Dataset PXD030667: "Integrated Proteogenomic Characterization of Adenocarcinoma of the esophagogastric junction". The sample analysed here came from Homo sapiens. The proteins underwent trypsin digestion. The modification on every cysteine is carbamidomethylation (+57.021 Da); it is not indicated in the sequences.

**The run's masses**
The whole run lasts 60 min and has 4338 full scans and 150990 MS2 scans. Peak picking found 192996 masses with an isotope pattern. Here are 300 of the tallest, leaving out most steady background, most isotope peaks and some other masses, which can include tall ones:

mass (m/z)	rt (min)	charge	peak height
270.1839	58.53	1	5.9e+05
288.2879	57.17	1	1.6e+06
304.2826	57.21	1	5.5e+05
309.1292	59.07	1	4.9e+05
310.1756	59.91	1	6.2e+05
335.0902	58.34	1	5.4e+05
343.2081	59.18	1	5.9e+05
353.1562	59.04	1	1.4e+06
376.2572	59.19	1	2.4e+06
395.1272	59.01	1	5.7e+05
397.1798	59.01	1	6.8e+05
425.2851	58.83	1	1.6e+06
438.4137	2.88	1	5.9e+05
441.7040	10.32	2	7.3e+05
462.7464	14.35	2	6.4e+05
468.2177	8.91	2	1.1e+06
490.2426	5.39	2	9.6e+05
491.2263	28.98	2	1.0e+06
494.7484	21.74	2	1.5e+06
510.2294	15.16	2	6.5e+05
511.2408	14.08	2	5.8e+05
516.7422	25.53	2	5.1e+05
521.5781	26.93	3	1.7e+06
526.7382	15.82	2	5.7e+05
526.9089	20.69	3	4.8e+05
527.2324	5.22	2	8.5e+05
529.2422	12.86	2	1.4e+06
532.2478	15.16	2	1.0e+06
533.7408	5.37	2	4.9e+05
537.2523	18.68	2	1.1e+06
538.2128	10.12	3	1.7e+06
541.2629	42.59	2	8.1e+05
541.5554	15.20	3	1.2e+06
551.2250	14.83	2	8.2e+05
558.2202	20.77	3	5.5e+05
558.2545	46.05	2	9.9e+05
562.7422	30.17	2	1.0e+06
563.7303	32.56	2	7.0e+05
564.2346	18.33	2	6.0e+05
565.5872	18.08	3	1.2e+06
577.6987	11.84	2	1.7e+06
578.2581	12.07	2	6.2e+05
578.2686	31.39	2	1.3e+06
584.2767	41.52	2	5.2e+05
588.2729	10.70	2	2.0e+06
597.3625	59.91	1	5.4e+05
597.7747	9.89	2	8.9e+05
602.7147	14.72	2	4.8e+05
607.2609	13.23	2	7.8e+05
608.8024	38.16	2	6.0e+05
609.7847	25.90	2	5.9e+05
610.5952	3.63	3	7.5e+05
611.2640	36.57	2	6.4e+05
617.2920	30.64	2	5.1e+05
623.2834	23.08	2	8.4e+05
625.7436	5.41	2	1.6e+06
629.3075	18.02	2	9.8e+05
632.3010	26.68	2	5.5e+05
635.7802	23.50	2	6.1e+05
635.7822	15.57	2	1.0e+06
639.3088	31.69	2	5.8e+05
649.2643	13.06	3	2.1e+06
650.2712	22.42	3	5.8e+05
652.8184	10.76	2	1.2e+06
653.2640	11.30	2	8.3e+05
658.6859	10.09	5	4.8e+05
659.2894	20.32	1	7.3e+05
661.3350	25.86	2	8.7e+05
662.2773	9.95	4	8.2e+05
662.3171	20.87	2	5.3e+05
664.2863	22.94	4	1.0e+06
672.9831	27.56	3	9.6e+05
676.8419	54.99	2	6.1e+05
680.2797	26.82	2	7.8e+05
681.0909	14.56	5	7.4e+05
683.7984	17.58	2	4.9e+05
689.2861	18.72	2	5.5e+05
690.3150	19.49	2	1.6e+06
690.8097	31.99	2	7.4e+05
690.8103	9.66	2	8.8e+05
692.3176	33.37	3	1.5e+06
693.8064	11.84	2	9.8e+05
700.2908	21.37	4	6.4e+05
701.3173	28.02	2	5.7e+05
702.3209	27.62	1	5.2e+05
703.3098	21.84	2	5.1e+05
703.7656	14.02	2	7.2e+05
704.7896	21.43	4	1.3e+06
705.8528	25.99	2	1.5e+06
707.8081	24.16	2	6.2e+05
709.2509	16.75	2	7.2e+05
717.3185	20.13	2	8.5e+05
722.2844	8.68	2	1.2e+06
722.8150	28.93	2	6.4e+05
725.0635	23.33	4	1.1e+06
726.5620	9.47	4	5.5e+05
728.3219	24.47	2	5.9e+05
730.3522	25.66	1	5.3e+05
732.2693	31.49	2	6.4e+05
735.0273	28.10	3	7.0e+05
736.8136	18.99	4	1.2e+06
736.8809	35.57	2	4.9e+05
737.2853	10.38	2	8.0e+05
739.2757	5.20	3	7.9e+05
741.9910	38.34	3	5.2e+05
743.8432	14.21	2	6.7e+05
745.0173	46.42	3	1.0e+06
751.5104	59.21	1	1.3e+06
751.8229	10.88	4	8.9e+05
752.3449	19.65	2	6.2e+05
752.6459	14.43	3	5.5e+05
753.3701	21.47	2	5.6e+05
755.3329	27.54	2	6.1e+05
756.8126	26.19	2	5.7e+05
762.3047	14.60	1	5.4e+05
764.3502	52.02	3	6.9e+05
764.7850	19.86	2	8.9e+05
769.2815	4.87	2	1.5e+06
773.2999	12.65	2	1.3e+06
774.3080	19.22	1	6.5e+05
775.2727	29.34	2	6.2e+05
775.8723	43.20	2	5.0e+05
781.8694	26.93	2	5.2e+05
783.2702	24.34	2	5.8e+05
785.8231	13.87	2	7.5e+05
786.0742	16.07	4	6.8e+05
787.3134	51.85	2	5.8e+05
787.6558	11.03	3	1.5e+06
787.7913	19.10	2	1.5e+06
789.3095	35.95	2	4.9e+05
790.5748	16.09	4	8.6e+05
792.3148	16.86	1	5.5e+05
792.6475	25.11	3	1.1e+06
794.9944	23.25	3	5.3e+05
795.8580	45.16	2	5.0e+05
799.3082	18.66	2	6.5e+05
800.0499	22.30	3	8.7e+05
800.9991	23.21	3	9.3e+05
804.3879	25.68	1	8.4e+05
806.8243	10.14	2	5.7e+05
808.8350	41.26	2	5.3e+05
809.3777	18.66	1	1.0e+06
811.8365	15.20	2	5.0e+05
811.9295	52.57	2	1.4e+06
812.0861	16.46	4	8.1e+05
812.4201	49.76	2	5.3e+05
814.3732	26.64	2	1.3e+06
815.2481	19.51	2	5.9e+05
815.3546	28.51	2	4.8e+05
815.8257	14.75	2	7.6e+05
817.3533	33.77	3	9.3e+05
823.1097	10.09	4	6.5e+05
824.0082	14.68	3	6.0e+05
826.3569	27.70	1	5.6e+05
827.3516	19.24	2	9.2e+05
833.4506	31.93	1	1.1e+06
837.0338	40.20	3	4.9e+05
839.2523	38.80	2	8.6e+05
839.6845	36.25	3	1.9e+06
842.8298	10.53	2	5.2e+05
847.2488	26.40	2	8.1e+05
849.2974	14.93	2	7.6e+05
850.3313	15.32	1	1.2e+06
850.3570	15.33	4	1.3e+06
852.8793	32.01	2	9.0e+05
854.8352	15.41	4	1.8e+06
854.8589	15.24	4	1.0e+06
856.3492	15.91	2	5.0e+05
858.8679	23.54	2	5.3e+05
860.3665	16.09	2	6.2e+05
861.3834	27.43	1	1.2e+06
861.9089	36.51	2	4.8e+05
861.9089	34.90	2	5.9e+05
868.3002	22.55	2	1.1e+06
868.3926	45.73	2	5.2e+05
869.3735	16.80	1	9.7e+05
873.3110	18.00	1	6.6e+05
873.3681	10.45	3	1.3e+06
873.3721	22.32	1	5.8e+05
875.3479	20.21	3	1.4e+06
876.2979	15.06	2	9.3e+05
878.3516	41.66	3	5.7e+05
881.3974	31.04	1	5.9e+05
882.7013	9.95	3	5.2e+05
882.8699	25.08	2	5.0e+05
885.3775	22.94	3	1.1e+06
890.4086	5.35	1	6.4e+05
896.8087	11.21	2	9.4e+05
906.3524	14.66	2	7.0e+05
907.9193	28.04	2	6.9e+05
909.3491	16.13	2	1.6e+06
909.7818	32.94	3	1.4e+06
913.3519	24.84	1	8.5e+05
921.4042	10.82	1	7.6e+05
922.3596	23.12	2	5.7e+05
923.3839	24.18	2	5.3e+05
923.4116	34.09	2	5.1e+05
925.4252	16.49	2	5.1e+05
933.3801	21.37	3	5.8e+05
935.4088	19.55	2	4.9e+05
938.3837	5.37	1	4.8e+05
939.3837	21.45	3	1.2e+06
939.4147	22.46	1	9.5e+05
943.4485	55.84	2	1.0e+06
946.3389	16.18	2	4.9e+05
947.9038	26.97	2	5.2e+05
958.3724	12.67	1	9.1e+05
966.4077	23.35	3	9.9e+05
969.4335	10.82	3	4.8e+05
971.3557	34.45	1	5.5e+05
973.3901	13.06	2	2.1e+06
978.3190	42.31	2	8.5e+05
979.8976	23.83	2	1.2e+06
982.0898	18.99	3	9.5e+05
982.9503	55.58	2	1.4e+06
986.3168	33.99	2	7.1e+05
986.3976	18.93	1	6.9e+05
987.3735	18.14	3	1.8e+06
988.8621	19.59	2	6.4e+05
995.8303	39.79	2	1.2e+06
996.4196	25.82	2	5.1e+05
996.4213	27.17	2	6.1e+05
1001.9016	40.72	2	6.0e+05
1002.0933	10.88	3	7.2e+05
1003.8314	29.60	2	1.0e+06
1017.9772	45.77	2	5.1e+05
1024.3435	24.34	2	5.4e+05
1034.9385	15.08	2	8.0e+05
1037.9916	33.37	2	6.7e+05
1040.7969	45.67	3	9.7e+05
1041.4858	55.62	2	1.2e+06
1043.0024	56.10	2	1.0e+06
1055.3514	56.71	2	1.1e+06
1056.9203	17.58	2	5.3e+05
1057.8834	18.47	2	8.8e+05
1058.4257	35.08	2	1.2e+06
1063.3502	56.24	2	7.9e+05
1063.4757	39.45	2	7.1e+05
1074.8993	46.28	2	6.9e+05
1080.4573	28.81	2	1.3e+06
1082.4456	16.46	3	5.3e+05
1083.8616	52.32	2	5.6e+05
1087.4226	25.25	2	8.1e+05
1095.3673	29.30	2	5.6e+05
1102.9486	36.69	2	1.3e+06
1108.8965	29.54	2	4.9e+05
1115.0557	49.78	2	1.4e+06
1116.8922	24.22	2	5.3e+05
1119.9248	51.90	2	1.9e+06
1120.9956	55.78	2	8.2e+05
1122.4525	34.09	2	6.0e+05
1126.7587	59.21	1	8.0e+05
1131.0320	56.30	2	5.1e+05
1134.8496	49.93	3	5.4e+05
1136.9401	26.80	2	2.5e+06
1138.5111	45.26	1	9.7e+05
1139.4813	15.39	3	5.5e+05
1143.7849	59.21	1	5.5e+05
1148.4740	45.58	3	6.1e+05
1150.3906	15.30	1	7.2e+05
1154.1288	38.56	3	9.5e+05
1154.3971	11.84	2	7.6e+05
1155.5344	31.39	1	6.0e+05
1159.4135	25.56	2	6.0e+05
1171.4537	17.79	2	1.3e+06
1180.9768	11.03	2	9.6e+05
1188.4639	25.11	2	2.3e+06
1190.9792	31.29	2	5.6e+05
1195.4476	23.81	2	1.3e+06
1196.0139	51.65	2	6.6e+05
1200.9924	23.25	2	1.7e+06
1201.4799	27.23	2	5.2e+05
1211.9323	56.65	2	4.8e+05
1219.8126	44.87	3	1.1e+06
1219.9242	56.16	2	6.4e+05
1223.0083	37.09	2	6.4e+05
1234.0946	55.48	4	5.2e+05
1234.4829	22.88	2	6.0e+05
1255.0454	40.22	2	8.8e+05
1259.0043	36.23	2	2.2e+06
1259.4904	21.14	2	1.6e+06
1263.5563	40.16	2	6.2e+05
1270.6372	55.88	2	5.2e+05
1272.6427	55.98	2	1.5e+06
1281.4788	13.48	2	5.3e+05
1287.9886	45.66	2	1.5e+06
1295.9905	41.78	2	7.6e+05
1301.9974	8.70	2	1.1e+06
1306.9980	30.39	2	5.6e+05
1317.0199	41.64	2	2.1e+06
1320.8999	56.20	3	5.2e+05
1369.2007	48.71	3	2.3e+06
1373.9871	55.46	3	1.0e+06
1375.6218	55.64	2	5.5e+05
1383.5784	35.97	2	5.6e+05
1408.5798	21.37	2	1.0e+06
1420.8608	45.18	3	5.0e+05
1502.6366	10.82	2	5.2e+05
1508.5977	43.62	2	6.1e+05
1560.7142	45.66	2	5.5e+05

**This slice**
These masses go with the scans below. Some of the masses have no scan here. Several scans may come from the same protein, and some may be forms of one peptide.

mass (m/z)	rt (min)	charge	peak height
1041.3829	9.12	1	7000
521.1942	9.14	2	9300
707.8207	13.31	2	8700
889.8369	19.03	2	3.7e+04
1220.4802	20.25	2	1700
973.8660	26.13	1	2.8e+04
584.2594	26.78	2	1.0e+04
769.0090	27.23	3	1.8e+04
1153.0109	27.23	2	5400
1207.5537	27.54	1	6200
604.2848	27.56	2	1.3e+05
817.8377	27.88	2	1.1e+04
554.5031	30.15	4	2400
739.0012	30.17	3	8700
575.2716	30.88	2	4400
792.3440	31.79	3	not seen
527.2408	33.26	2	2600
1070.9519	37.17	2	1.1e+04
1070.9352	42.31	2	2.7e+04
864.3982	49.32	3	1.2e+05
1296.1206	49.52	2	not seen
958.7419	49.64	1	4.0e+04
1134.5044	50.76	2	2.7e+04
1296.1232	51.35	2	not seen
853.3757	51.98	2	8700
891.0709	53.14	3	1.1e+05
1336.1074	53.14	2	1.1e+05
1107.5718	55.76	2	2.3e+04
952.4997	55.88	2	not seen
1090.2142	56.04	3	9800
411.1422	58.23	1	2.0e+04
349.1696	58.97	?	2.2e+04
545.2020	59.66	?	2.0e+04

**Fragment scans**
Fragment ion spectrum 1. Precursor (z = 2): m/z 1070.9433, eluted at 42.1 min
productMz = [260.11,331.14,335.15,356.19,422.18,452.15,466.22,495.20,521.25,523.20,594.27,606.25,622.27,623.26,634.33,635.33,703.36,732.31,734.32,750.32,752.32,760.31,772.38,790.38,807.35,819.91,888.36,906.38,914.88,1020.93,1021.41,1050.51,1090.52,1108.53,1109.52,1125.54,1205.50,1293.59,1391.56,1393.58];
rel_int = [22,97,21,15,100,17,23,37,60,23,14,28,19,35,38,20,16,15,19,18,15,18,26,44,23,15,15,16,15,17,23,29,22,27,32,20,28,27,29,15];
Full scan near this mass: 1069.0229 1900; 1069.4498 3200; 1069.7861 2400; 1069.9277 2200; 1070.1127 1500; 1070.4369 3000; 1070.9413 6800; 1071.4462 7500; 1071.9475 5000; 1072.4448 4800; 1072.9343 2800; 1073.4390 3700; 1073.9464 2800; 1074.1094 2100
Best candidate: VCAYGAQGEGPYSS(+79.97)LVSCR - highly likely, 90% / VCAYGAQGEGPYS(+79.97)SLVSCR - less likely, 5%
The site of the modification is ambiguous.
Labelled peaks (first sequence):
ion	m/z
b2	260.11
b3	331.14
y2	335.15
y3	422.18
y4	521.25
a6	594.27
b6	622.27
y5	634.33
y6-H3PO4	703.36
b7-H2O	732.31
b7	750.32
y13++	760.31
y7-H3PO4	790.38
b8	807.35
y7	888.36
y18++	1021.41
y9-H3PO4	1050.51
y10	1205.50
y12-H3PO4	1293.59
y12	1391.56

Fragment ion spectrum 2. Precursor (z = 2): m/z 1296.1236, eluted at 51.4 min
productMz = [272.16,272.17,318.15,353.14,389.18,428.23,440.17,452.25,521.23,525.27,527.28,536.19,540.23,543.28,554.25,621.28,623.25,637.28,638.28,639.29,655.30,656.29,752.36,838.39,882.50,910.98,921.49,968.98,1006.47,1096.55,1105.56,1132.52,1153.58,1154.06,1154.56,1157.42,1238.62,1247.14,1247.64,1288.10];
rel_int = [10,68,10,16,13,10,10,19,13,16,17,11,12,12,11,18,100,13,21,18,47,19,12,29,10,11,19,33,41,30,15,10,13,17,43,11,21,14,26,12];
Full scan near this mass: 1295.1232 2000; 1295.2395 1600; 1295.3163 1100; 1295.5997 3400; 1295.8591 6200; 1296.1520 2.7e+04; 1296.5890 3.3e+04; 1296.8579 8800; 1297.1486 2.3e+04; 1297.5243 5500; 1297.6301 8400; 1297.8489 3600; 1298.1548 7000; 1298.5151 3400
Best candidate: GLNPDGTPALSTLGGFSPASKPSS(+79.97)PR - highly likely, 90%
Labelled peaks:
ion	m/z
y2	272.17
internal-GFSP	389.18
y4-H3PO4	428.23
y5-H3PO4	525.27
y5	623.25
b7-H2O	637.28
b7-NH3	638.28
b7	655.30
b8	752.36
y7	838.39
y19++	968.98
y9	1006.47
y23++	1154.06
y23++ isotope	1154.56
precursor-H3PO4++	1247.14
precursor-H3PO4++ isotope	1247.64

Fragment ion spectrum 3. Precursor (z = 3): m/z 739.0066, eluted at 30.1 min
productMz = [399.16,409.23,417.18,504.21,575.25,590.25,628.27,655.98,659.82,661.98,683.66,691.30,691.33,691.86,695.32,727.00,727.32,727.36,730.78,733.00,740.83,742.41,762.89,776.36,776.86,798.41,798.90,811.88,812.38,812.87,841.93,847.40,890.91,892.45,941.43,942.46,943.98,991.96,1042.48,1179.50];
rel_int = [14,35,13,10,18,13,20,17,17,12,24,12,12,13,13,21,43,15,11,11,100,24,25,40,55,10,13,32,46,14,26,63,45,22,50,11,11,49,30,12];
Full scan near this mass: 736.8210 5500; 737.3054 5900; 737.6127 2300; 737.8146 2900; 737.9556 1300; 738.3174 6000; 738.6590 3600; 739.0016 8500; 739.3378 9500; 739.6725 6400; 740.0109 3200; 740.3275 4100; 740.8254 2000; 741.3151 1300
Best candidate: MTTTSAAAYGTHLS(+79.97)PHVPHR - highly likely, 90% / MTTTSAAAYGT(+79.97)HLSPHVPHR - less likely, 5%
The site of the modification is ambiguous.
Labelled peaks (first sequence):
ion	m/z
y3	409.23
b4-H2O	417.18
b5-H2O	504.21
b6-H2O	575.25
y12-H3PO4++	691.86
y19+++	695.32
y13-H3PO4++	727.36
precursor-H2O+++	733.00
y6	742.41
y14-H3PO4++	762.89
y13++	776.36
y13++ isotope	776.86
y15-H3PO4++	798.41
y14++	811.88
y14++ isotope	812.38
y16-H3PO4++	841.93
y15++	847.40
y16++	890.91
y17-H3PO4++	892.45
y17++	941.43
y18++	991.96
y19++	1042.48

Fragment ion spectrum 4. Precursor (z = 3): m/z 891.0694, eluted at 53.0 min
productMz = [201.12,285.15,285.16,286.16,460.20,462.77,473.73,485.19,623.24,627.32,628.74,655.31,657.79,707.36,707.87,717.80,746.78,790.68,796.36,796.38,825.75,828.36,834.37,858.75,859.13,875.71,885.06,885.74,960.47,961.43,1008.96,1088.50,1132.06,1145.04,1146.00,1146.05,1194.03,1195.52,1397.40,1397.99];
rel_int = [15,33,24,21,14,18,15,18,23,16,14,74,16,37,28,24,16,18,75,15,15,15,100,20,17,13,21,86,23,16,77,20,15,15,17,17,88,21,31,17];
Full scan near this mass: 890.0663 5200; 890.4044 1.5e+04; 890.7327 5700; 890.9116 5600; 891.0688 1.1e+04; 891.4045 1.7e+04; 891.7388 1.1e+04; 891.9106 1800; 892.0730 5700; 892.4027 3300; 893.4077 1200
Best candidate: GLNPDGTPALSTLGGFS(+79.97)PASKPSS(+79.97)PR - less likely, 20% / GLNPDGTPALSTLGGFS(+79.97)PAS(+79.97)KPSSPR - less likely, 10% / GLNPDGTPALSTLGGFS(+79.97)PASKPS(+79.97)SPR - less likely, 10% / GLNPDGTPALSTLGGFSPAS(+79.97)KPSS(+79.97)PR - less likely, 5%
The site of the modification is ambiguous.
Labelled peaks (first sequence):
ion	m/z
b3	285.16
b7	655.31
y13++	717.80
y19++	1008.96
y23-H3PO4++	1145.04
y23++	1194.03

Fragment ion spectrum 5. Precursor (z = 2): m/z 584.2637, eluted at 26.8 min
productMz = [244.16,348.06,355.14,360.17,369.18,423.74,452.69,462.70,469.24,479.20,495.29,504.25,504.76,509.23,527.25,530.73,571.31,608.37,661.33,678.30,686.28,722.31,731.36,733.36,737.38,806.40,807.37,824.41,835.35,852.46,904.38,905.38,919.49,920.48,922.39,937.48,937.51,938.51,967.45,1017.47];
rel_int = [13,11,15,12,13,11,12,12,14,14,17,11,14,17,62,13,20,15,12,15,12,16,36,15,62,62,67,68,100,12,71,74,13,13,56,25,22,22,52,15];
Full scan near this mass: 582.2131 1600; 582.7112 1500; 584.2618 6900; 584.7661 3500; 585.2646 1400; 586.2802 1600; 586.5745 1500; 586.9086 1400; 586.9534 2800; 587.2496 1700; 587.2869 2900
Best candidate: AEEKS(+79.97)PISIN - almost certain, 99%
Labelled peaks:
ion	m/z
b8-H2O++	452.69
b9-H3PO4++	469.24
b9-H2O++	509.23
b5-H3PO4	527.25
b7-H3PO4	737.38
a7	807.37
b8-H3PO4	824.41
b7	835.35
b8-H2O	904.38
b8-NH3	905.38
b8	922.39
b9-H3PO4	937.51
b9-H3PO4 isotope	938.51
y8	967.45
b9-H2O	1017.47

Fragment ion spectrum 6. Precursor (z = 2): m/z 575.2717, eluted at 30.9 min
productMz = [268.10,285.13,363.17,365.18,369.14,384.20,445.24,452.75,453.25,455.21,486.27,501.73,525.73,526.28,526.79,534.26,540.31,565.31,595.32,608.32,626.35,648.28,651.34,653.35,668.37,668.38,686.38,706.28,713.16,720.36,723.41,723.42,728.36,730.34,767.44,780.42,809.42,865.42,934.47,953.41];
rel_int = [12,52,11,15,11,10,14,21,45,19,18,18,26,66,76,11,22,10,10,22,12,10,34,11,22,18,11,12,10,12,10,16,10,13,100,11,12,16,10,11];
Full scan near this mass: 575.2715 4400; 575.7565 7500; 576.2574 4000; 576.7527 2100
Best candidate: FHVQLS(+79.97)NPK - almost certain, 99%
Labelled peaks:
ion	m/z
b2	285.13
b3	384.20
y8-H3PO4++	452.75
y8++	501.73
precursor-H3PO4++	526.28
y5-H3PO4	540.31
b5-NH3	608.32
y6-H3PO4	668.37
y7-H3PO4	767.44
y7	865.42

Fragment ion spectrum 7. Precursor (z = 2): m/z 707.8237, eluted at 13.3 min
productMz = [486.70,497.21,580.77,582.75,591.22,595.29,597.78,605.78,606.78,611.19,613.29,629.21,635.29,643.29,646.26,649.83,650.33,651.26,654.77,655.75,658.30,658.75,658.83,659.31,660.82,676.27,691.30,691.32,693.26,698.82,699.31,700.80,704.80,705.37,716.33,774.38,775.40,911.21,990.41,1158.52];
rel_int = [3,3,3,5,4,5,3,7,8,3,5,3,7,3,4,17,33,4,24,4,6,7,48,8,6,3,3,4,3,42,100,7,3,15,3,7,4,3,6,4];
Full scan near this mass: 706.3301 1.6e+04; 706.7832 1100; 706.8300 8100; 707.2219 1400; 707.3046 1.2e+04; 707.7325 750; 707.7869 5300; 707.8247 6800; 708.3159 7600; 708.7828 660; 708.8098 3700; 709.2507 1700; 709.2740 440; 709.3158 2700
Best candidate: QQASKS(+79.97)PYNGVR - highly likely, 85% / QQAS(+79.97)KSPYNGVR - less likely, 5%
The site of the modification is ambiguous.
Labelled peaks (first sequence):
ion	m/z
y11-NH3++	635.29
precursor-H3PO4++	658.83
b6-NH3	693.26
precursor-H2O++	698.82
precursor-NH3++	699.31
y6	705.37
y7-H3PO4	774.38
y10	1158.52

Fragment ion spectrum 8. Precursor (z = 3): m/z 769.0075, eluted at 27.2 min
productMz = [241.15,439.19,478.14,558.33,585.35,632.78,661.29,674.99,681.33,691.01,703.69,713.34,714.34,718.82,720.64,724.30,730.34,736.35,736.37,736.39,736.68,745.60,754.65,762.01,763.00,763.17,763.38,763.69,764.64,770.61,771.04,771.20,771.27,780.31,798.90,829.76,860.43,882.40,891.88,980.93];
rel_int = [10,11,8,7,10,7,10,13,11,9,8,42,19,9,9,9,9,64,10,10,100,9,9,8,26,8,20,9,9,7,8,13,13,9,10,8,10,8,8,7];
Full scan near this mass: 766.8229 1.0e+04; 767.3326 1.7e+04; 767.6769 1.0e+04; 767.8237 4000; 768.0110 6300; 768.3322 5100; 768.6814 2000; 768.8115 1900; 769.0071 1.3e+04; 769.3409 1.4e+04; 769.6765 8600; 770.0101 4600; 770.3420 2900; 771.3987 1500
Best candidate: S(+79.97)PSGSQRPSVSDDTEHLVNGR - about even, 45% / SPS(+79.97)GSQRPSVSDDTEHLVNGR - less likely, 5% / SPSGS(+79.97)QRPSVSDDTEHLVNGR - less likely, 5%
The site of the modification is ambiguous.
Labelled peaks (first sequence):
ion	m/z
b8++	439.19
b5-H2O	478.14
y5	558.33
y20+++	713.34
precursor-H3PO4+++	736.35
precursor-H3PO4+++ isotope	736.68
precursor-H2O+++	763.00
b7	780.31

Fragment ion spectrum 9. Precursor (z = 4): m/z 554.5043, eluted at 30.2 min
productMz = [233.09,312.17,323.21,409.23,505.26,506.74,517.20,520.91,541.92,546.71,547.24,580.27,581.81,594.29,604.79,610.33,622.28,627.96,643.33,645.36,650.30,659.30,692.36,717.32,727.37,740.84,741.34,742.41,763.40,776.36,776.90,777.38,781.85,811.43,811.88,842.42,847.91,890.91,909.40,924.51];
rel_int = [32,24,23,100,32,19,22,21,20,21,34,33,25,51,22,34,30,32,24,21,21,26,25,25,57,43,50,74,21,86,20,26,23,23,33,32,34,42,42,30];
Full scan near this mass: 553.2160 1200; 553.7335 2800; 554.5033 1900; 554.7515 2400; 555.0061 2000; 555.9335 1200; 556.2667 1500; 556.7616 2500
The same neutral mass as scan 3, in a different charge state and at about the same time. The peaks in common include scan 3's y3, y6, y13++, y14++ and y16++.
Best candidate: MTTTSAAAYGTHLS(+79.97)PHVPHR - almost certain, 99%
Labelled peaks:
ion	m/z
y2	312.17
y3	409.23
y9++	580.27
y10-H3PO4++	581.81
y11-H3PO4++	610.33
y10-NH3++	622.28
y17+++	627.96
y5	645.36
y11-H2O++	650.30
y11++	659.30
b8-H2O	717.32
y13-H3PO4++	727.37
y12++	740.84
y6	742.41
y13++	776.36
y7-H3PO4	811.43
y14++	811.88
y16++	890.91
y7	909.40
y8-H3PO4	924.51

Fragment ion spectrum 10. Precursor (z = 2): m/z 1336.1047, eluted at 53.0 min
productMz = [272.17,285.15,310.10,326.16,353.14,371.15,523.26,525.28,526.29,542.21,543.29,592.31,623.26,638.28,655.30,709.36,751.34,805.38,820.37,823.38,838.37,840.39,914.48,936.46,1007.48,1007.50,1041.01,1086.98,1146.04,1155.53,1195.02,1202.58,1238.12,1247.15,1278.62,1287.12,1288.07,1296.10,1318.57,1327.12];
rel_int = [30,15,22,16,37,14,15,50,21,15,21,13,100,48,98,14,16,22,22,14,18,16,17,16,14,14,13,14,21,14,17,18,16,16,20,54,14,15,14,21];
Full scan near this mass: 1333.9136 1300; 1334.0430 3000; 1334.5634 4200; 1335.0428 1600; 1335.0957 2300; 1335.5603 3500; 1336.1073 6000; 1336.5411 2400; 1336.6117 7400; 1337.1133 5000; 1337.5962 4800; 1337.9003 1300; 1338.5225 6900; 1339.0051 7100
Best candidate: GLNPDGTPALSTLGGFS(+79.97)PASKPSS(+79.97)PR - about even, 40% / GLNPDGTPALST(+79.97)LGGFSPASKPSS(+79.97)PR - less likely, 15% / GLNPDGTPALS(+79.97)TLGGFSPASKPSS(+79.97)PR - less likely, 15% / GLNPDGTPALSTLGGFSPAS(+79.97)KPSS(+79.97)PR - less likely, 10%
The site of the modification is ambiguous.
Labelled peaks (first sequence):
ion	m/z
y2	272.17
b3	285.15
internal-PDGT	371.15
y5-H3PO4	525.28
b7	655.30
y6	751.34
b9-H2O	805.38
y7-H2O	820.37
b9	823.38
y7	838.37
b10	936.46
precursor-H3PO4++	1287.12

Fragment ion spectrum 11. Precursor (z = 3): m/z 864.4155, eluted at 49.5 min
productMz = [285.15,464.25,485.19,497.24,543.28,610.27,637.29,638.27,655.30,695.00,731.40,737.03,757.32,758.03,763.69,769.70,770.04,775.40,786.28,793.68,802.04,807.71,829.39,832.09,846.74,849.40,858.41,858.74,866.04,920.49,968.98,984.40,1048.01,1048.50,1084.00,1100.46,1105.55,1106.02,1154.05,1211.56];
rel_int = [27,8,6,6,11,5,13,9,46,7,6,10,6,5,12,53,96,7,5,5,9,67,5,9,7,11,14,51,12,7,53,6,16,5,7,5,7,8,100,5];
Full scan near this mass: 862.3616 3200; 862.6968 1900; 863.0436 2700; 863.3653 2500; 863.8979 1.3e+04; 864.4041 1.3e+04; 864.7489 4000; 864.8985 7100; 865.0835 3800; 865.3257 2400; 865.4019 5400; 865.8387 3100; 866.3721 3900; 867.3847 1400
Best candidate: GLNPDGTPALSTLGGFS(+79.97)PASKPSSPR - less likely, 35% / GLNPDGTPALSTLGGFSPAS(+79.97)KPSSPR - less likely, 15%
The site of the modification is ambiguous.
Labelled peaks (first sequence):
ion	m/z
b3	285.15
y5	543.28
b7-H2O	637.29
b7-NH3	638.27
b7	655.30
y23+++	769.70
y23+++ isotope	770.04
y24+++	807.71
precursor-H2O+++	858.41
precursor-NH3+++	858.74
y19++	968.98
y21++	1048.01
y23++	1154.05

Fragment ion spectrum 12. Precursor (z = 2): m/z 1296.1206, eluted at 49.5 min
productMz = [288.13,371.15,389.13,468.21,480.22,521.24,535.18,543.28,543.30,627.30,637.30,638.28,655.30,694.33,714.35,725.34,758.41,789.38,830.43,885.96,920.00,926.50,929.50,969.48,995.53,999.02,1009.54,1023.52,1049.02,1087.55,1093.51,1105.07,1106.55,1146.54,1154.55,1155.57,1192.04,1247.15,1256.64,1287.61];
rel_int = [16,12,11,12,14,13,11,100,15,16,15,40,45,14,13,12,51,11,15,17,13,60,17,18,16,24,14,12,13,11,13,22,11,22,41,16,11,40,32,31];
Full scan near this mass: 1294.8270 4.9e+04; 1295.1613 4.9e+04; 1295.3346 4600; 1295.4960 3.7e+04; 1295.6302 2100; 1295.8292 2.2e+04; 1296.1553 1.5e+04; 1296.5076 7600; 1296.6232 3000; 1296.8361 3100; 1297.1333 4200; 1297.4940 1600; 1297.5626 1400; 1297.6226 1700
Best candidate: GLNPDGTPALSTLGGFS(+79.97)PASKPSSPR - highly likely, 90%
Labelled peaks:
ion	m/z
internal-PDGT	371.15
internal-PDGTP	468.21
b5-NH3	480.22
y5	543.28
b7-H2O	637.30
b7-NH3	638.28
b7	655.30
y14-H2O++	725.34
y7	758.41
y19-H3PO4++	920.00
y9	926.50
y10-H3PO4	995.53
y21-H3PO4++	999.02
b11	1023.52
y10	1093.51
y23-H3PO4++	1105.07
b12-H2O	1106.55
precursor-H3PO4++	1247.15
y13-H3PO4	1256.64
precursor-NH3++	1287.61

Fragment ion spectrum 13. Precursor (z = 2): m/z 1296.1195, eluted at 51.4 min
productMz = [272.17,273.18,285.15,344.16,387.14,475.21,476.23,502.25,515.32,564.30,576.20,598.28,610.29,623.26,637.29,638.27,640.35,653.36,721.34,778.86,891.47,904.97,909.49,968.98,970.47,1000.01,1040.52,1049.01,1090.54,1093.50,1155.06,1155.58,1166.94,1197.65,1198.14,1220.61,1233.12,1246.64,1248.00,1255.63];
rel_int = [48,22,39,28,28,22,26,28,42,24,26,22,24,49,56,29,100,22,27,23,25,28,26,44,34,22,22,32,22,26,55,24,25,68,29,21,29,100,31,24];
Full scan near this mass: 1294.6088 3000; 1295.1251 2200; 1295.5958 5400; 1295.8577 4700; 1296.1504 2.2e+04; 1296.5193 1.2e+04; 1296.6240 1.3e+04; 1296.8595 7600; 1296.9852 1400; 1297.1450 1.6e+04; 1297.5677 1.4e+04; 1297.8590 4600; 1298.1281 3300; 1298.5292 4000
Same precursor as scan 2 and at about the same time. Shared peaks include that scan's y2, y5 and y19++.
Best candidate: GLNPDGTPALSTLGGFSPASKPSS(+79.97)PR - about even, 60%
Labelled peaks:
ion	m/z
y2	272.17
b3	285.15
y5	623.26
b7-H2O	637.29
b7-NH3	638.27
y6-H3PO4	653.36
y19++	968.98
y10	1093.50
b13-NH3	1220.61

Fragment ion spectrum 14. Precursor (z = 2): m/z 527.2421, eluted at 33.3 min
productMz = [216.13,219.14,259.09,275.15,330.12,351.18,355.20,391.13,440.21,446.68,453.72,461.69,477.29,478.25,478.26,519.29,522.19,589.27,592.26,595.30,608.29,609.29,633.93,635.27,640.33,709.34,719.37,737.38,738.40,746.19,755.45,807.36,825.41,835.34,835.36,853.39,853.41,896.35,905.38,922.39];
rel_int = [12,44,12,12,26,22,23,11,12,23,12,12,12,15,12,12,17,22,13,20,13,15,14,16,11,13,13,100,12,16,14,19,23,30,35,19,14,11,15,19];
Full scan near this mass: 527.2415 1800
Best candidate: no confident match

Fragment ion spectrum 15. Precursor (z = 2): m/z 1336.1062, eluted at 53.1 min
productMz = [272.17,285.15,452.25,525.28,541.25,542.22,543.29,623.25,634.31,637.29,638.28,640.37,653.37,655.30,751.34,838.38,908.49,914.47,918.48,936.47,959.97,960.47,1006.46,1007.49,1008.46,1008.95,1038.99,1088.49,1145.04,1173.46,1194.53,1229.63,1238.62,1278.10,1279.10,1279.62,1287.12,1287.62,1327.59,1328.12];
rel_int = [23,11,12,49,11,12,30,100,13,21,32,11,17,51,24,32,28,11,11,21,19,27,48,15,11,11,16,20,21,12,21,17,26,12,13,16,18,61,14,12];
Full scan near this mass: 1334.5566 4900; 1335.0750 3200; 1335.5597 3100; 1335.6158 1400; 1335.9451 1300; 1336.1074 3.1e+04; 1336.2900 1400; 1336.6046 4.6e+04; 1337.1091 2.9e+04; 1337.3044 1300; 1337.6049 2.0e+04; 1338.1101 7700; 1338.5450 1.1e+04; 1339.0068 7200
Against scan 2, this peptide measures about 79.97 Da heavier. The peaks in common include that scan's b7, y2, y5, y7 and y9. Moved by the same mass, divided by the ion's charge: scan 2's y19++ to 1008.95.
Best candidate: GLNPDGTPALSTLGGFS(+79.97)PASKPSS(+79.97)PR - more likely than not, 80% / GLNPDGTPALSTLGGFS(+79.97)PASKPS(+79.97)SPR - less likely, 5%
The site of the modification is ambiguous.
Labelled peaks (first sequence):
ion	m/z
y2	272.17
b3	285.15
y5-H3PO4	525.28
y5	623.25
b7-H2O	637.29
b7-NH3	638.28
y6-H3PO4	653.37
b7	655.30
y6	751.34
y7	838.38
y9-H3PO4	908.49
b10	936.47
y19-H3PO4++	959.97
y19-H3PO4++ isotope	960.47
y9	1006.46
y19++	1008.95
y21-H3PO4++	1038.99
y23-H3PO4++	1145.04
y10	1173.46
precursor-H3PO4++	1287.12
precursor-NH3++	1327.59

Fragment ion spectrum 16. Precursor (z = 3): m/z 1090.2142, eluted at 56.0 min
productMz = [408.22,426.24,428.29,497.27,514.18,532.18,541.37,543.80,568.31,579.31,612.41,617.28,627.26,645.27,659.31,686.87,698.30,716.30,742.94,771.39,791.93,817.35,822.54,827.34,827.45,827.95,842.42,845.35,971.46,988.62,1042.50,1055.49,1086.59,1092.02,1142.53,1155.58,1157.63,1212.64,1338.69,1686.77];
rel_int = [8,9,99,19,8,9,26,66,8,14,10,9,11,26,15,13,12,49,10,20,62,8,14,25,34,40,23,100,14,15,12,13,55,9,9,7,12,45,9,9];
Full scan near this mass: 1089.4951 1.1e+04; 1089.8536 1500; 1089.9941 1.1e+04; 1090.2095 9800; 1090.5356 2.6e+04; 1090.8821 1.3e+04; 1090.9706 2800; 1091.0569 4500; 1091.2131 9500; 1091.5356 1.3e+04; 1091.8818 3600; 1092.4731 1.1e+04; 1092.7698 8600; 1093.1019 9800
Best candidate: SEAEDLAEPLSSTEGVAPLSQAPS(+79.97)PLAIPAIK - highly likely, 90%
Labelled peaks:
ion	m/z
internal-PLSQ	426.24
y4	428.29
internal-PLSQA	497.27
b5-H2O	514.18
b5	532.18
y5	541.37
y10++	543.80
y11++	579.31
y6	612.41
a6	617.28
b6-H2O	627.26
b6	645.27
internal-PS(+79.97)PLAI	659.31
y13++	686.87
b7-H2O	698.30
b7	716.30
y15-H3PO4++	742.94
y15++	791.93
a8	817.35
y8	822.54
b8-H2O	827.34
y16++	827.45
y16++ isotope	827.95
b8	845.35
y10-H3PO4	988.62
b10	1055.49
y10	1086.59
b11	1142.53
y11	1157.63
y24++	1212.64
b17	1686.77

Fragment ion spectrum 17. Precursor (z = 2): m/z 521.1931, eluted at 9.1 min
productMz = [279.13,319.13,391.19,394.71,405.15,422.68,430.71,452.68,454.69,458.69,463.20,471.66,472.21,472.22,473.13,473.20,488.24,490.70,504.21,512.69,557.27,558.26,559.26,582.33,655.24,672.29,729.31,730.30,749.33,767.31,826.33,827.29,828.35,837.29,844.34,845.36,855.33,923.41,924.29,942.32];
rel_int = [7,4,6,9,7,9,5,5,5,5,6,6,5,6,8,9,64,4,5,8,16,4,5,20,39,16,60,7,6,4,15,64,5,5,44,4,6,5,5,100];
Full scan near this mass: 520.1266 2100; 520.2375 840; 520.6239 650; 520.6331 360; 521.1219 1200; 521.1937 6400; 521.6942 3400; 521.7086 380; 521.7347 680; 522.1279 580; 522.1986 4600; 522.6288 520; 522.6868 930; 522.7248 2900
Best candidate: VDGDS(+79.97)PESR - almost certain, 99%
Labelled peaks:
ion	m/z
y3	391.19
y8-H3PO4++	422.68
y8++	471.66
precursor-H3PO4++	472.21
y4	488.24
y5-H3PO4	557.27
y5	655.24
y6-H3PO4	672.29
y7-H3PO4	729.31
y7	827.29
y8-H3PO4	844.34
y8	942.32

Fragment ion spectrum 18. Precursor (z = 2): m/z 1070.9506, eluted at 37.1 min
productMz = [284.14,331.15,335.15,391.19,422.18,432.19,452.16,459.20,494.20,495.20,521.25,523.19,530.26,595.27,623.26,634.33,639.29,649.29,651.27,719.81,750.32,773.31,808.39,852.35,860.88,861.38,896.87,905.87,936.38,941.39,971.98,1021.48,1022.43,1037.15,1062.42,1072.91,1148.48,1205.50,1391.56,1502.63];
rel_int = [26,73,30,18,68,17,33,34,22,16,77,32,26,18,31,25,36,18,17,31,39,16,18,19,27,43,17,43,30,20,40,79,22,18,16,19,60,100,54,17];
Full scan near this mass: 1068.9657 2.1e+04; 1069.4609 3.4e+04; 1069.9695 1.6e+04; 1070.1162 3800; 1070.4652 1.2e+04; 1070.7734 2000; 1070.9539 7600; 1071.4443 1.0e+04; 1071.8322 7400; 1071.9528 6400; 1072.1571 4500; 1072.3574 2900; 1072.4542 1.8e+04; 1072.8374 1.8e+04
The same precursor as scan 1, but 5 min earlier. A modification may sit on another residue here, which would move the fragments between the two sites. Shared peaks include that scan's b3, b7, y2, y3, y4, y5, y10 and y12.
Best candidate: VCAYGAQGEGPY(+79.97)SSLVSCR - almost certain, 98%
Labelled peaks:
ion	m/z
b3	331.15
y2	335.15
y3	422.18
internal-CAYG	452.16
b4	494.20
y4	521.25
y5	634.33
b7	750.32
y7	808.39
y16-H2O++	896.87
y16++	905.87
b9	936.38
y17++	941.39
precursor-NH3++	1062.42
y9	1148.48
y10	1205.50
y12	1391.56

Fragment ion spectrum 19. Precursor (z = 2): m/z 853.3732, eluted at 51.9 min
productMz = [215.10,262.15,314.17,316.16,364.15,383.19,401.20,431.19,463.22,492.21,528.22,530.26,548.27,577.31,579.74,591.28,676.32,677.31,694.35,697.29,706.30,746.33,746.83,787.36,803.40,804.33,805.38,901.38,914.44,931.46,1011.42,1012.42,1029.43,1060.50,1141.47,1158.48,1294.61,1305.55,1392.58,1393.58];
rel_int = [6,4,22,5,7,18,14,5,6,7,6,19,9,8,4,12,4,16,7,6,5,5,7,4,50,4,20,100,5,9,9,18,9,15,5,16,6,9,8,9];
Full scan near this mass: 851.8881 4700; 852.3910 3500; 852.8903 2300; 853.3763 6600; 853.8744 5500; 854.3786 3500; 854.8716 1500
Best candidate: DVVSFEQPEFS(+79.97)VSR - more likely than not, 75% / DVVSFEQPEFSVS(+79.97)R - less likely, 25%
The site of the modification is ambiguous.
Labelled peaks (first sequence):
ion	m/z
b2	215.10
y2	262.15
b3	314.17
internal-SFE	364.15
b4-H2O	383.19
b4	401.20
internal-VSFE	463.22
internal-SFEQ	492.21
y4	528.22
b5-H2O	530.26
b5	548.27
y5-H3PO4	577.31
y9++	579.74
b6	677.31
y12++	746.33
y12++ isotope	746.83
b7-H2O	787.36
y7-H3PO4	803.40
y6	804.33
b7	805.38
y7	901.38
y8-H3PO4	931.46
y8-H2O	1011.42
y8-NH3	1012.42
y8	1029.43
y9-H3PO4	1060.50
y9	1158.48
y11-H3PO4	1294.61
y10	1305.55
y11	1392.58
y11 isotope	1393.58

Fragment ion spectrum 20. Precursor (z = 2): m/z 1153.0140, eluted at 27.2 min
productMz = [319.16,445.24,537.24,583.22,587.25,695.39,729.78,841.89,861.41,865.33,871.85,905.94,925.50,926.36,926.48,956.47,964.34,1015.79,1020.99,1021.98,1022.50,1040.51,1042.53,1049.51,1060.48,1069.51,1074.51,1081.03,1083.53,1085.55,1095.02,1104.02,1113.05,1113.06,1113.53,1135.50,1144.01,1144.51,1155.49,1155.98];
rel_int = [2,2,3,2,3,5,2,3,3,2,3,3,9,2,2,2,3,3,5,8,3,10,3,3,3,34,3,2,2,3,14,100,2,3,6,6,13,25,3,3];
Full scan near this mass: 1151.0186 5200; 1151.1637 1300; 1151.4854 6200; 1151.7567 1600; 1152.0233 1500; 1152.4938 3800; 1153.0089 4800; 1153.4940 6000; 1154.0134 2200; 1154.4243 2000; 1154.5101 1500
Best candidate: S(+79.97)PSGSQRPSVSDDTEHLVNGR - highly likely, 90%
Labelled peaks:
ion	m/z
y6	695.39
y8	925.50
y19++	1020.99
y9-H2O	1022.50
y9	1040.51
y20++	1069.51
precursor-H3PO4++	1104.02
precursor-H2O++	1144.01
precursor-NH3++	1144.51

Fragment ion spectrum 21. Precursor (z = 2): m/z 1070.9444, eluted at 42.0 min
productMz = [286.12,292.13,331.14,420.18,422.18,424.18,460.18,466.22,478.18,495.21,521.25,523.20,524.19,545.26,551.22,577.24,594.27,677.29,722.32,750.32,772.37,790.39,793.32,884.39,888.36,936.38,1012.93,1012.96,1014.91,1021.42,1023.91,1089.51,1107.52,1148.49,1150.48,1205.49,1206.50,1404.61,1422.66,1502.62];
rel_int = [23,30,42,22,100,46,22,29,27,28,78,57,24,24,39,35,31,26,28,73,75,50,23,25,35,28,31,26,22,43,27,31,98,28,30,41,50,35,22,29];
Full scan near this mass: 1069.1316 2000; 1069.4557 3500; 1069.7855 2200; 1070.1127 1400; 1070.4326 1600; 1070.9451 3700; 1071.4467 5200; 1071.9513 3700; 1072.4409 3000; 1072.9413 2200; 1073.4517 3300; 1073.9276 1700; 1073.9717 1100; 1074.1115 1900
The same precursor as scan 1 and at about the same time. Recurring here: scan 1's b3, b7, y3, y4, y7, y10 and y18++.
Best candidate: VCAYGAQGEGPYSS(+79.97)LVSCR - about even, 60% / VCAYGAQGEGPYS(+79.97)SLVSCR - less likely, 35%
The site of the modification is ambiguous.
Labelled peaks (first sequence):
ion	m/z
internal-AYG	292.13
b3	331.14
internal-YGAQ	420.18
y3	422.18
y4	521.25
b5	551.22
b7	750.32
y7-H3PO4	790.39
y7	888.36
b9	936.38
y18++	1021.42
y10-H3PO4	1107.52
y9	1148.49
y10	1205.49
y13-NH3	1502.62

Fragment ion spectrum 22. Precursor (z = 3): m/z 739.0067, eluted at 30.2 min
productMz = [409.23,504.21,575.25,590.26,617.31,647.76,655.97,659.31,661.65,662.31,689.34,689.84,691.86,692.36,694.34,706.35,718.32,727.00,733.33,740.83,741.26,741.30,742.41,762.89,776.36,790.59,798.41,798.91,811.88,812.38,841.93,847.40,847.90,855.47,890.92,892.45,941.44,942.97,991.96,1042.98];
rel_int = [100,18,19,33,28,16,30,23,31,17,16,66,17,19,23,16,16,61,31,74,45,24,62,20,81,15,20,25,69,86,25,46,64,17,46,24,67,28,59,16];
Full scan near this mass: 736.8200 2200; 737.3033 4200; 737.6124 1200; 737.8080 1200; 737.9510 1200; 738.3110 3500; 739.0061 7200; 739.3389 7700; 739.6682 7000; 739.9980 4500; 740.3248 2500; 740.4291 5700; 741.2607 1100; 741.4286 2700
The same precursor as scan 3 and at about the same time. Shared peaks include scan 3's y3, y6, y13++, y14++, y15++, y16++, y17++ and y18++.
Best candidate: MTTTSAAAYGTHLS(+79.97)PHVPHR - highly likely, 90% / MTTTSAAAYGT(+79.97)HLSPHVPHR - less likely, 5%
The site of the modification is ambiguous.
Labelled peaks (first sequence):
ion	m/z
y3	409.23
b5-H2O	504.21
b6-H2O	575.25
y11++	659.31
y18+++	661.65
y12-H3PO4++	691.86
y12-H3PO4++ isotope	692.36
precursor-H3PO4+++	706.35
precursor-NH3+++	733.33
y12++	740.83
y6	742.41
y14-H3PO4++	762.89
y13++	776.36
y15-H3PO4++	798.41
y15-H3PO4++ isotope	798.91
y14++	811.88
y14++ isotope	812.38
y16-H3PO4++	841.93
y15++	847.40
y15++ isotope	847.90
y16++	890.92
y17-H3PO4++	892.45
y17++	941.44
y18-H3PO4++	942.97
y18++	991.96

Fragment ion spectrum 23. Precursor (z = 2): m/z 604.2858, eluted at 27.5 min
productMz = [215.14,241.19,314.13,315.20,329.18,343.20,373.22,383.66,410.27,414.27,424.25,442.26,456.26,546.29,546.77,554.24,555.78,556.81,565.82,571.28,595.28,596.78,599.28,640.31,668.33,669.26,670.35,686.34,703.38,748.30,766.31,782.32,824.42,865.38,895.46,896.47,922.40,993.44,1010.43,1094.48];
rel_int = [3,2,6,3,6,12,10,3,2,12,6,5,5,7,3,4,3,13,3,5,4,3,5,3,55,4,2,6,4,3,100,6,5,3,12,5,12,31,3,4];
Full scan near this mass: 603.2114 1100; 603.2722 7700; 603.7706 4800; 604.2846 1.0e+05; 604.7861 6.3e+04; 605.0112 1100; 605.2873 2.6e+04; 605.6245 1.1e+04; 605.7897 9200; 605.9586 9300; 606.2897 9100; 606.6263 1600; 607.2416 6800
Best candidate: LTAGVPDT(+79.97)PTR - almost certain, 98%
Labelled peaks:
ion	m/z
b2	215.14
internal-TAGV	329.18
b4	343.20
y3	373.22
y6++	383.66
a5	414.27
b5-H2O	424.25
b5	442.26
y4-H3PO4	456.26
y4	554.24
y5-H3PO4	571.28
precursor-H2O++	595.28
y6-H3PO4	668.33
y5	669.26
y6-H2O	748.30
y6	766.31
y8-H3PO4	824.42
y7	865.38
y9-H3PO4	895.46
y8	922.40
y9	993.44
y10	1094.48

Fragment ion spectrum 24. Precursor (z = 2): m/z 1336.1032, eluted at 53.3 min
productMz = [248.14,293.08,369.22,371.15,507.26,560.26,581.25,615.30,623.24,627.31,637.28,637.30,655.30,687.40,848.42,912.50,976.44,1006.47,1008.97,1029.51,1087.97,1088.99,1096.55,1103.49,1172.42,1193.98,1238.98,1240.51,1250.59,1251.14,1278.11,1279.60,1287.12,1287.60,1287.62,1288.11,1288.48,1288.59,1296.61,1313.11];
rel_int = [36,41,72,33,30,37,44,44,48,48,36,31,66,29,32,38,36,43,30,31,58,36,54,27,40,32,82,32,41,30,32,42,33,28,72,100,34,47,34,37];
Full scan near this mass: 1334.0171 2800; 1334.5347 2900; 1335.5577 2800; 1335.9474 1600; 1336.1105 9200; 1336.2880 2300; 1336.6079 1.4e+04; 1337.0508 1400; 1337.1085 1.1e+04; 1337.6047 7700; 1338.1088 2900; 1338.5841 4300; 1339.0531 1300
Best candidate: GLNPDGTPALSTLGGFS(+79.97)PASKPSS(+79.97)PR - about even, 40% / GLNPDGTPALSTLGGFS(+79.97)PASKPS(+79.97)SPR - less likely, 10%
The site of the modification is ambiguous.
Labelled peaks (first sequence):
ion	m/z
y5	623.24
a7	627.31
b7-H2O	637.30
b7	655.30
y9	1006.47
y19++	1008.97
y12-H3PO4	1279.60
precursor-H3PO4++	1287.12
precursor-H3PO4++ isotope	1287.62

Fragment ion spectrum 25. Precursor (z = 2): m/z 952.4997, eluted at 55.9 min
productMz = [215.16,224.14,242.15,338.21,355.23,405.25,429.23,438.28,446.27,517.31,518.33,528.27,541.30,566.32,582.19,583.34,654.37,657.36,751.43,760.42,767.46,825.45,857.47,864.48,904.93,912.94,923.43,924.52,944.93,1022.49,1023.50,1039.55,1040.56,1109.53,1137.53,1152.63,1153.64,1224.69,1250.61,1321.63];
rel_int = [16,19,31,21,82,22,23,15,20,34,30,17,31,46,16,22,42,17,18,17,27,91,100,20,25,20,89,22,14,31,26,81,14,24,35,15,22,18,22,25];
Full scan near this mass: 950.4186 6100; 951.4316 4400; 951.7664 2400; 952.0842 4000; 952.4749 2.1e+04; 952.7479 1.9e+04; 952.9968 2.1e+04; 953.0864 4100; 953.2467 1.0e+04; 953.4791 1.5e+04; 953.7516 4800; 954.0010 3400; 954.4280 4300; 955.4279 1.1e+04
Best candidate: QLLVEAIDVPAGT(+79.97)ATLGR - almost certain, 98%
Labelled peaks:
ion	m/z
b2-H2O	224.14
b2	242.15
b3-NH3	338.21
b3	355.23
y4	446.27
y5	517.31
b5-NH3	566.32
b5	583.34
y7-H3PO4	657.36
b7	767.46
y9-H3PO4	825.45
b8-H2O	864.48
y9	923.43
y10-H3PO4	924.52
y11-H3PO4	1039.55
y11	1137.53
y12-H3PO4	1152.63
y12	1250.61

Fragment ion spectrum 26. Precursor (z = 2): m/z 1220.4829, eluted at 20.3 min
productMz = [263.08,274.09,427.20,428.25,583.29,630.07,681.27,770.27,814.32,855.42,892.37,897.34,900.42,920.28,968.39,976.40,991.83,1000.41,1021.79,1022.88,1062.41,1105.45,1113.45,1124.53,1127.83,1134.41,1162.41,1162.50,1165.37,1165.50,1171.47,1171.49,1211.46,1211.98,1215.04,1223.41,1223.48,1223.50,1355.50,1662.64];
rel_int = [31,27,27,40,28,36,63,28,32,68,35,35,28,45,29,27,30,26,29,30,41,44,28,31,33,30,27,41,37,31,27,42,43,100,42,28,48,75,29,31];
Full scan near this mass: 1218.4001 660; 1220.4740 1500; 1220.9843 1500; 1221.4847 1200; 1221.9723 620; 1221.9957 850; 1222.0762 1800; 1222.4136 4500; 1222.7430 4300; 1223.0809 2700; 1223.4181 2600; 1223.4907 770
Best candidate: EEVDEDRDVDESS(+79.97)PQDSPPSK - about even, 45% / EEVDEDRDVDES(+79.97)SPQDSPPSK - less likely, 15%
The site of the modification is ambiguous.
Labelled peaks (first sequence):
ion	m/z
y4	428.25
y8	855.42
b15-NH3++	897.34
precursor-H3PO4++	1171.49
precursor-H2O++	1211.46
precursor-NH3++	1211.98

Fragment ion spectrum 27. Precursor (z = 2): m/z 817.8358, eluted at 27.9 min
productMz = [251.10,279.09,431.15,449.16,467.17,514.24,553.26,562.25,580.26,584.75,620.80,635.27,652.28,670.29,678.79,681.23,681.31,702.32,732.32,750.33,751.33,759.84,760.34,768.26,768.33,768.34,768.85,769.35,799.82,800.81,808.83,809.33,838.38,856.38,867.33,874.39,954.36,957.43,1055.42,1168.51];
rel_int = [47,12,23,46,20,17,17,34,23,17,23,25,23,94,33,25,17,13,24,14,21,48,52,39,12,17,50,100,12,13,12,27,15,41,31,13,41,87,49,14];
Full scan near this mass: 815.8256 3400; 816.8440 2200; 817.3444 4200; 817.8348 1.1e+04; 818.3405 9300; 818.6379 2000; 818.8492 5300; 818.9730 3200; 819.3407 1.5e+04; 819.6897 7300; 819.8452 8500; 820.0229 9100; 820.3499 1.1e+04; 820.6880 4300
Best candidate: DYSTLTSVSS(+79.97)HDSR - more likely than not, 80% / DYSTLTSVSSHDS(+79.97)R - less likely, 15%
The site of the modification is ambiguous.
Labelled peaks (first sequence):
ion	m/z
a2	251.10
b2	279.09
b4-H2O	449.16
b4	467.17
y4	514.24
b5-H2O	562.25
b5	580.26
y10++	584.75
y11++	635.27
y6-H3PO4	670.29
y12++	678.79
y5	681.23
b6	681.31
b7-H2O	750.33
y13-H2O++	751.33
y6	768.26
b7	768.34
precursor-H3PO4++	768.85
y7-H3PO4	769.35
precursor-H2O++	808.83
precursor-NH3++	809.33
y8-H3PO4	856.38
y7	867.33
y8	954.36
y9-H3PO4	957.43
y9	1055.42
y10	1168.51

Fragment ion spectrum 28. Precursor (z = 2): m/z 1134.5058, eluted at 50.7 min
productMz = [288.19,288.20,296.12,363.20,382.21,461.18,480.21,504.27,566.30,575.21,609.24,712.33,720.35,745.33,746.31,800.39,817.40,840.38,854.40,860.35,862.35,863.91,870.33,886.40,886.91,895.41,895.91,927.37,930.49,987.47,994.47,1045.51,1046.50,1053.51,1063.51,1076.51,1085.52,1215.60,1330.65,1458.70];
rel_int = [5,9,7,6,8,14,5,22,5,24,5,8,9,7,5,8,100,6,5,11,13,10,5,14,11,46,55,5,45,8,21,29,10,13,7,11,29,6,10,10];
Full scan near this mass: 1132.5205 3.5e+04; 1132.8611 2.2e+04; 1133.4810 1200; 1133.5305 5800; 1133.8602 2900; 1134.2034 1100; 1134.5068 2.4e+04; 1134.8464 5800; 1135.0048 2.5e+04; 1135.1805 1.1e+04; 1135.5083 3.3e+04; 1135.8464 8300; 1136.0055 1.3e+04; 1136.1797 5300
Best candidate: LS(+79.97)PTPSM(+15.99)QDGLDLPSETDLR - almost certain, 98%
Labelled peaks:
ion	m/z
y2	288.20
b4-H2O	461.18
y4	504.27
internal-PSM(+15.99)QD	575.21
b7-H3PO4	712.33
y6	720.35
b7-CH4SO	746.31
y7-NH3	800.39
y7	817.40
b8-H3PO4	840.38
y16++	895.41
y16++ isotope	895.91
y8	930.49
y18++	994.47
y9	1045.51
precursor-H3PO4++	1085.52
y11	1215.60
y12	1330.65
y13	1458.70

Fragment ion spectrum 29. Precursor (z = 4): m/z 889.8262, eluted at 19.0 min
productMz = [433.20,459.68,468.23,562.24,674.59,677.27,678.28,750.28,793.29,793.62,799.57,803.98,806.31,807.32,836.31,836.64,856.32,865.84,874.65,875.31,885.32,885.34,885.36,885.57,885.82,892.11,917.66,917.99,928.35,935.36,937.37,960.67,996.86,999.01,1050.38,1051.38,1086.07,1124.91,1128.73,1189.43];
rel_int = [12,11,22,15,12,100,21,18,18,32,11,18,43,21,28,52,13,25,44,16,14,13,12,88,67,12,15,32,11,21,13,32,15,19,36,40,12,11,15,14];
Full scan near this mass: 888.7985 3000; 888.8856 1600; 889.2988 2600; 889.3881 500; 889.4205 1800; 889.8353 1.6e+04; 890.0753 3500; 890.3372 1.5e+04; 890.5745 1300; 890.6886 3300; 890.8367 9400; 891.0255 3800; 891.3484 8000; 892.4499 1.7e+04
Best candidate: not identified

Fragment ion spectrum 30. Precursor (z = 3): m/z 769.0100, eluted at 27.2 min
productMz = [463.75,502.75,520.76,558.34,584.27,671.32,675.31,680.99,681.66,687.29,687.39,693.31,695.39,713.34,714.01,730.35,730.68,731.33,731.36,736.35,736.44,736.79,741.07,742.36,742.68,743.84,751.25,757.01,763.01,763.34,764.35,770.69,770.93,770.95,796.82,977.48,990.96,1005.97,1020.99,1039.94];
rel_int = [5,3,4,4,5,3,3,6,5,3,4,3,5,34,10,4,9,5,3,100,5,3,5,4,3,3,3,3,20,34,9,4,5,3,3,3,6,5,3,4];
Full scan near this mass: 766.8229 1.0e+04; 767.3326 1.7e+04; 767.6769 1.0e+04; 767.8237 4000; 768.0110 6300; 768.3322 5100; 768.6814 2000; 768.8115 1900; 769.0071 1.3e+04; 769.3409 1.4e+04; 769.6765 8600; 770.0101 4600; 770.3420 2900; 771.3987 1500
Best candidate: S(+79.97)PSGSQRPSVSDDTEHLVNGR - highly likely, 85%
Labelled peaks:
ion	m/z
y9++	520.76
y5	558.34
b12-H3PO4++	584.27
y12++	671.32
y19+++	680.99
y6	695.39
y20+++	713.34
precursor-H3PO4+++	736.35
precursor-H2O+++	763.01
precursor-NH3+++	763.34
b15-H2O++	796.82
y18++	977.48
y19++	1020.99

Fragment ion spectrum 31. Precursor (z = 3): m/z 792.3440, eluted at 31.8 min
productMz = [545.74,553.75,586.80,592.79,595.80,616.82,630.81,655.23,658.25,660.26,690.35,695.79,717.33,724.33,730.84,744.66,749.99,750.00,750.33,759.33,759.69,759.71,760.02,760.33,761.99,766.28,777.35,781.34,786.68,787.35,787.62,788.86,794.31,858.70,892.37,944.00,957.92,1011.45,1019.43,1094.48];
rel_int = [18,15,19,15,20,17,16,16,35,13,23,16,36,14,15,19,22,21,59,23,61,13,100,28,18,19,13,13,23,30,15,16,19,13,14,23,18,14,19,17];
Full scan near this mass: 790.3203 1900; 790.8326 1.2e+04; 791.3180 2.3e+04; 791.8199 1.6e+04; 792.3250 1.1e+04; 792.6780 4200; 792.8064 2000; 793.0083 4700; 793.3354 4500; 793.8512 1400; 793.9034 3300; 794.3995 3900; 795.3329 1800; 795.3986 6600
Best candidate: TDHGAEIVYKS(+79.97)PVVSGDTS(+79.97)PR - about even, 45% / TDHGAEIVYKS(+79.97)PVVS(+79.97)GDTSPR - less likely, 30% / TDHGAEIVYKS(+79.97)PVVSGDT(+79.97)SPR - less likely, 5%
The site of the modification is ambiguous.
Labelled peaks (first sequence):
ion	m/z
y5	655.23
b13-H3PO4++	690.35
b7	724.33
b13-NH3++	730.84
precursor-H3PO4+++	759.69
precursor-H3PO4+++ isotope	760.02
y14-H3PO4++	777.35
precursor-NH3+++	786.68
b14++	788.86
y18++	1011.45
y10	1094.48

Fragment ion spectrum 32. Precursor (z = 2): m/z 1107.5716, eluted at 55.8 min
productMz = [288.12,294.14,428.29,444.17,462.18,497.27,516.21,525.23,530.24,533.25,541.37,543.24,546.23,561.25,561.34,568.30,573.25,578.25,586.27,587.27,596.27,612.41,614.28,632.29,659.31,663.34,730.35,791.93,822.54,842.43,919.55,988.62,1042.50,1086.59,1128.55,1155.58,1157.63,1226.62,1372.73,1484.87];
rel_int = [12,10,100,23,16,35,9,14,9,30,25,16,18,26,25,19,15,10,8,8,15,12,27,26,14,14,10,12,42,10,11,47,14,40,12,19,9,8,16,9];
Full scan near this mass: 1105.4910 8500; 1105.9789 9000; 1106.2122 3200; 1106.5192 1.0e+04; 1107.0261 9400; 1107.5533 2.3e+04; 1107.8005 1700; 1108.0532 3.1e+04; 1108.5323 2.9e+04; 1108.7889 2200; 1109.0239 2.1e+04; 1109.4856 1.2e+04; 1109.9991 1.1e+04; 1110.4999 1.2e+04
Relative to scan 16, this peptide measures about 1054.49 Da lighter. Recurring here: scan 16's y4, y5, y6, y8, y10, y11 and y15++. Shifted by that mass: that scan's b17 to 632.29 (b7 here).
Best candidate: SSTEGVAPLSQAPS(+79.97)PLAIPAIK - highly likely, 90%
Labelled peaks:
ion	m/z
internal-TEG	288.12
y4	428.29
b5-H2O	444.17
b5	462.18
internal-PLSQA	497.27
a6	533.25
y5	541.37
b6-H2O	543.24
b6	561.25
y6	612.41
b7-H2O	614.28
b7	632.29
internal-PS(+79.97)PLAI	659.31
y15++	791.93
y8	822.54
b9	842.43
y10-H3PO4	988.62
y10	1086.59
b12	1128.55
y11	1157.63
y13	1372.73
y15-H3PO4	1484.87

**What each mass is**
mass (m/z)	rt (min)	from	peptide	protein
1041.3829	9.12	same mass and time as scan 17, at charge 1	VDGDS(+79.97)PESR	ITGB4
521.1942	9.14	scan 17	VDGDS(+79.97)PESR	ITGB4
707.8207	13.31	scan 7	QQASKS(+79.97)PYNGVR (site uncertain)	CCNL1
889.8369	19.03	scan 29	unknown	-
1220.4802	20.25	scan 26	EEVDEDRDVDESS(+79.97)PQDSPPSK (only a guess)	MAPT, if the peptide is right
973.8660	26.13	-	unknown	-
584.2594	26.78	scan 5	AEEKS(+79.97)PISIN	CCNL1
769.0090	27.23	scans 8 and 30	S(+79.97)PSGSQRPSVSDDTEHLVNGR	a variant or close relative of ITGB4
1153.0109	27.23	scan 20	S(+79.97)PSGSQRPSVSDDTEHLVNGR	a variant or close relative of ITGB4
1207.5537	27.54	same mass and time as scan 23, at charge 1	LTAGVPDT(+79.97)PTR	ITGB4
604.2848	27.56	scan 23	LTAGVPDT(+79.97)PTR	ITGB4
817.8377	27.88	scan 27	DYSTLTSVSS(+79.97)HDSR (site uncertain)	ITGB4
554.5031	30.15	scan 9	MTTTSAAAYGTHLS(+79.97)PHVPHR	ITGB4
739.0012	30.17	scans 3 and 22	MTTTSAAAYGTHLS(+79.97)PHVPHR (site uncertain)	ITGB4
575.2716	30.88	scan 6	FHVQLS(+79.97)NPK	ITGB4
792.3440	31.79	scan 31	TDHGAEIVYKS(+79.97)PVVSGDTS(+79.97)PR (site uncertain)	MAPT
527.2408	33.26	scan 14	unknown	-
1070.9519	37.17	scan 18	VCAYGAQGEGPY(+79.97)SSLVSCR	ITGB4
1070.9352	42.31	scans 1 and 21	VCAYGAQGEGPYSS(+79.97)LVSCR (site uncertain)	ITGB4
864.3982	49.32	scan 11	GLNPDGTPALSTLGGFS(+79.97)PASKPSSPR (only a guess)	CCNL1, if the peptide is right
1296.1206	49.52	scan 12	GLNPDGTPALSTLGGFS(+79.97)PASKPSSPR	CCNL1
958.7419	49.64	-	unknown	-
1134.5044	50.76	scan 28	LS(+79.97)PTPSM(+15.99)QDGLDLPSETDLR	CCNL1
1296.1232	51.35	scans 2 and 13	GLNPDGTPALSTLGGFSPASKPSS(+79.97)PR	CCNL1
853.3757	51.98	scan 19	DVVSFEQPEFS(+79.97)VSR (site uncertain)	ITGB4
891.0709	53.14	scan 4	GLNPDGTPALSTLGGFS(+79.97)PASKPSS(+79.97)PR (only a guess)	CCNL1, if the peptide is right
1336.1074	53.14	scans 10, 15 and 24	GLNPDGTPALSTLGGFS(+79.97)PASKPSS(+79.97)PR (site uncertain)	CCNL1
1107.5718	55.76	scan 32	SSTEGVAPLSQAPS(+79.97)PLAIPAIK	NFRKB
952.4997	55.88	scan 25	QLLVEAIDVPAGT(+79.97)ATLGR	ITGB4
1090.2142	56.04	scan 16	SEAEDLAEPLSSTEGVAPLSQAPS(+79.97)PLAIPAIK	NFRKB
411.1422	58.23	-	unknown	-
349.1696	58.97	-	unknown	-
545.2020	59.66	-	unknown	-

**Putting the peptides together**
- Scans 1, 3, 6, 9, 17, 18, 19, 20, 21, 22, 23, 25, 27 and 30: 9 peptides of Integrin beta-4 (ITGB4, P16144) or of its close relatives. Scan 8 may belong here too.
- Scans 2, 5, 7, 10, 12, 15 and 28: 4 peptides of Cyclin-L1 (CCNL1, Q9UK58). These scans cover residues 64-83, 319-344, 348-357 and 369-380 of its 526 residues. Scans 4, 11, 13 and 24 may belong here too.
- Scans 16 and 32: 2 peptides of Nuclear factor related to kappa-B-binding protein (NFRKB, Q6P4R8). These scans cover residues 328-359 of its 1299 residues.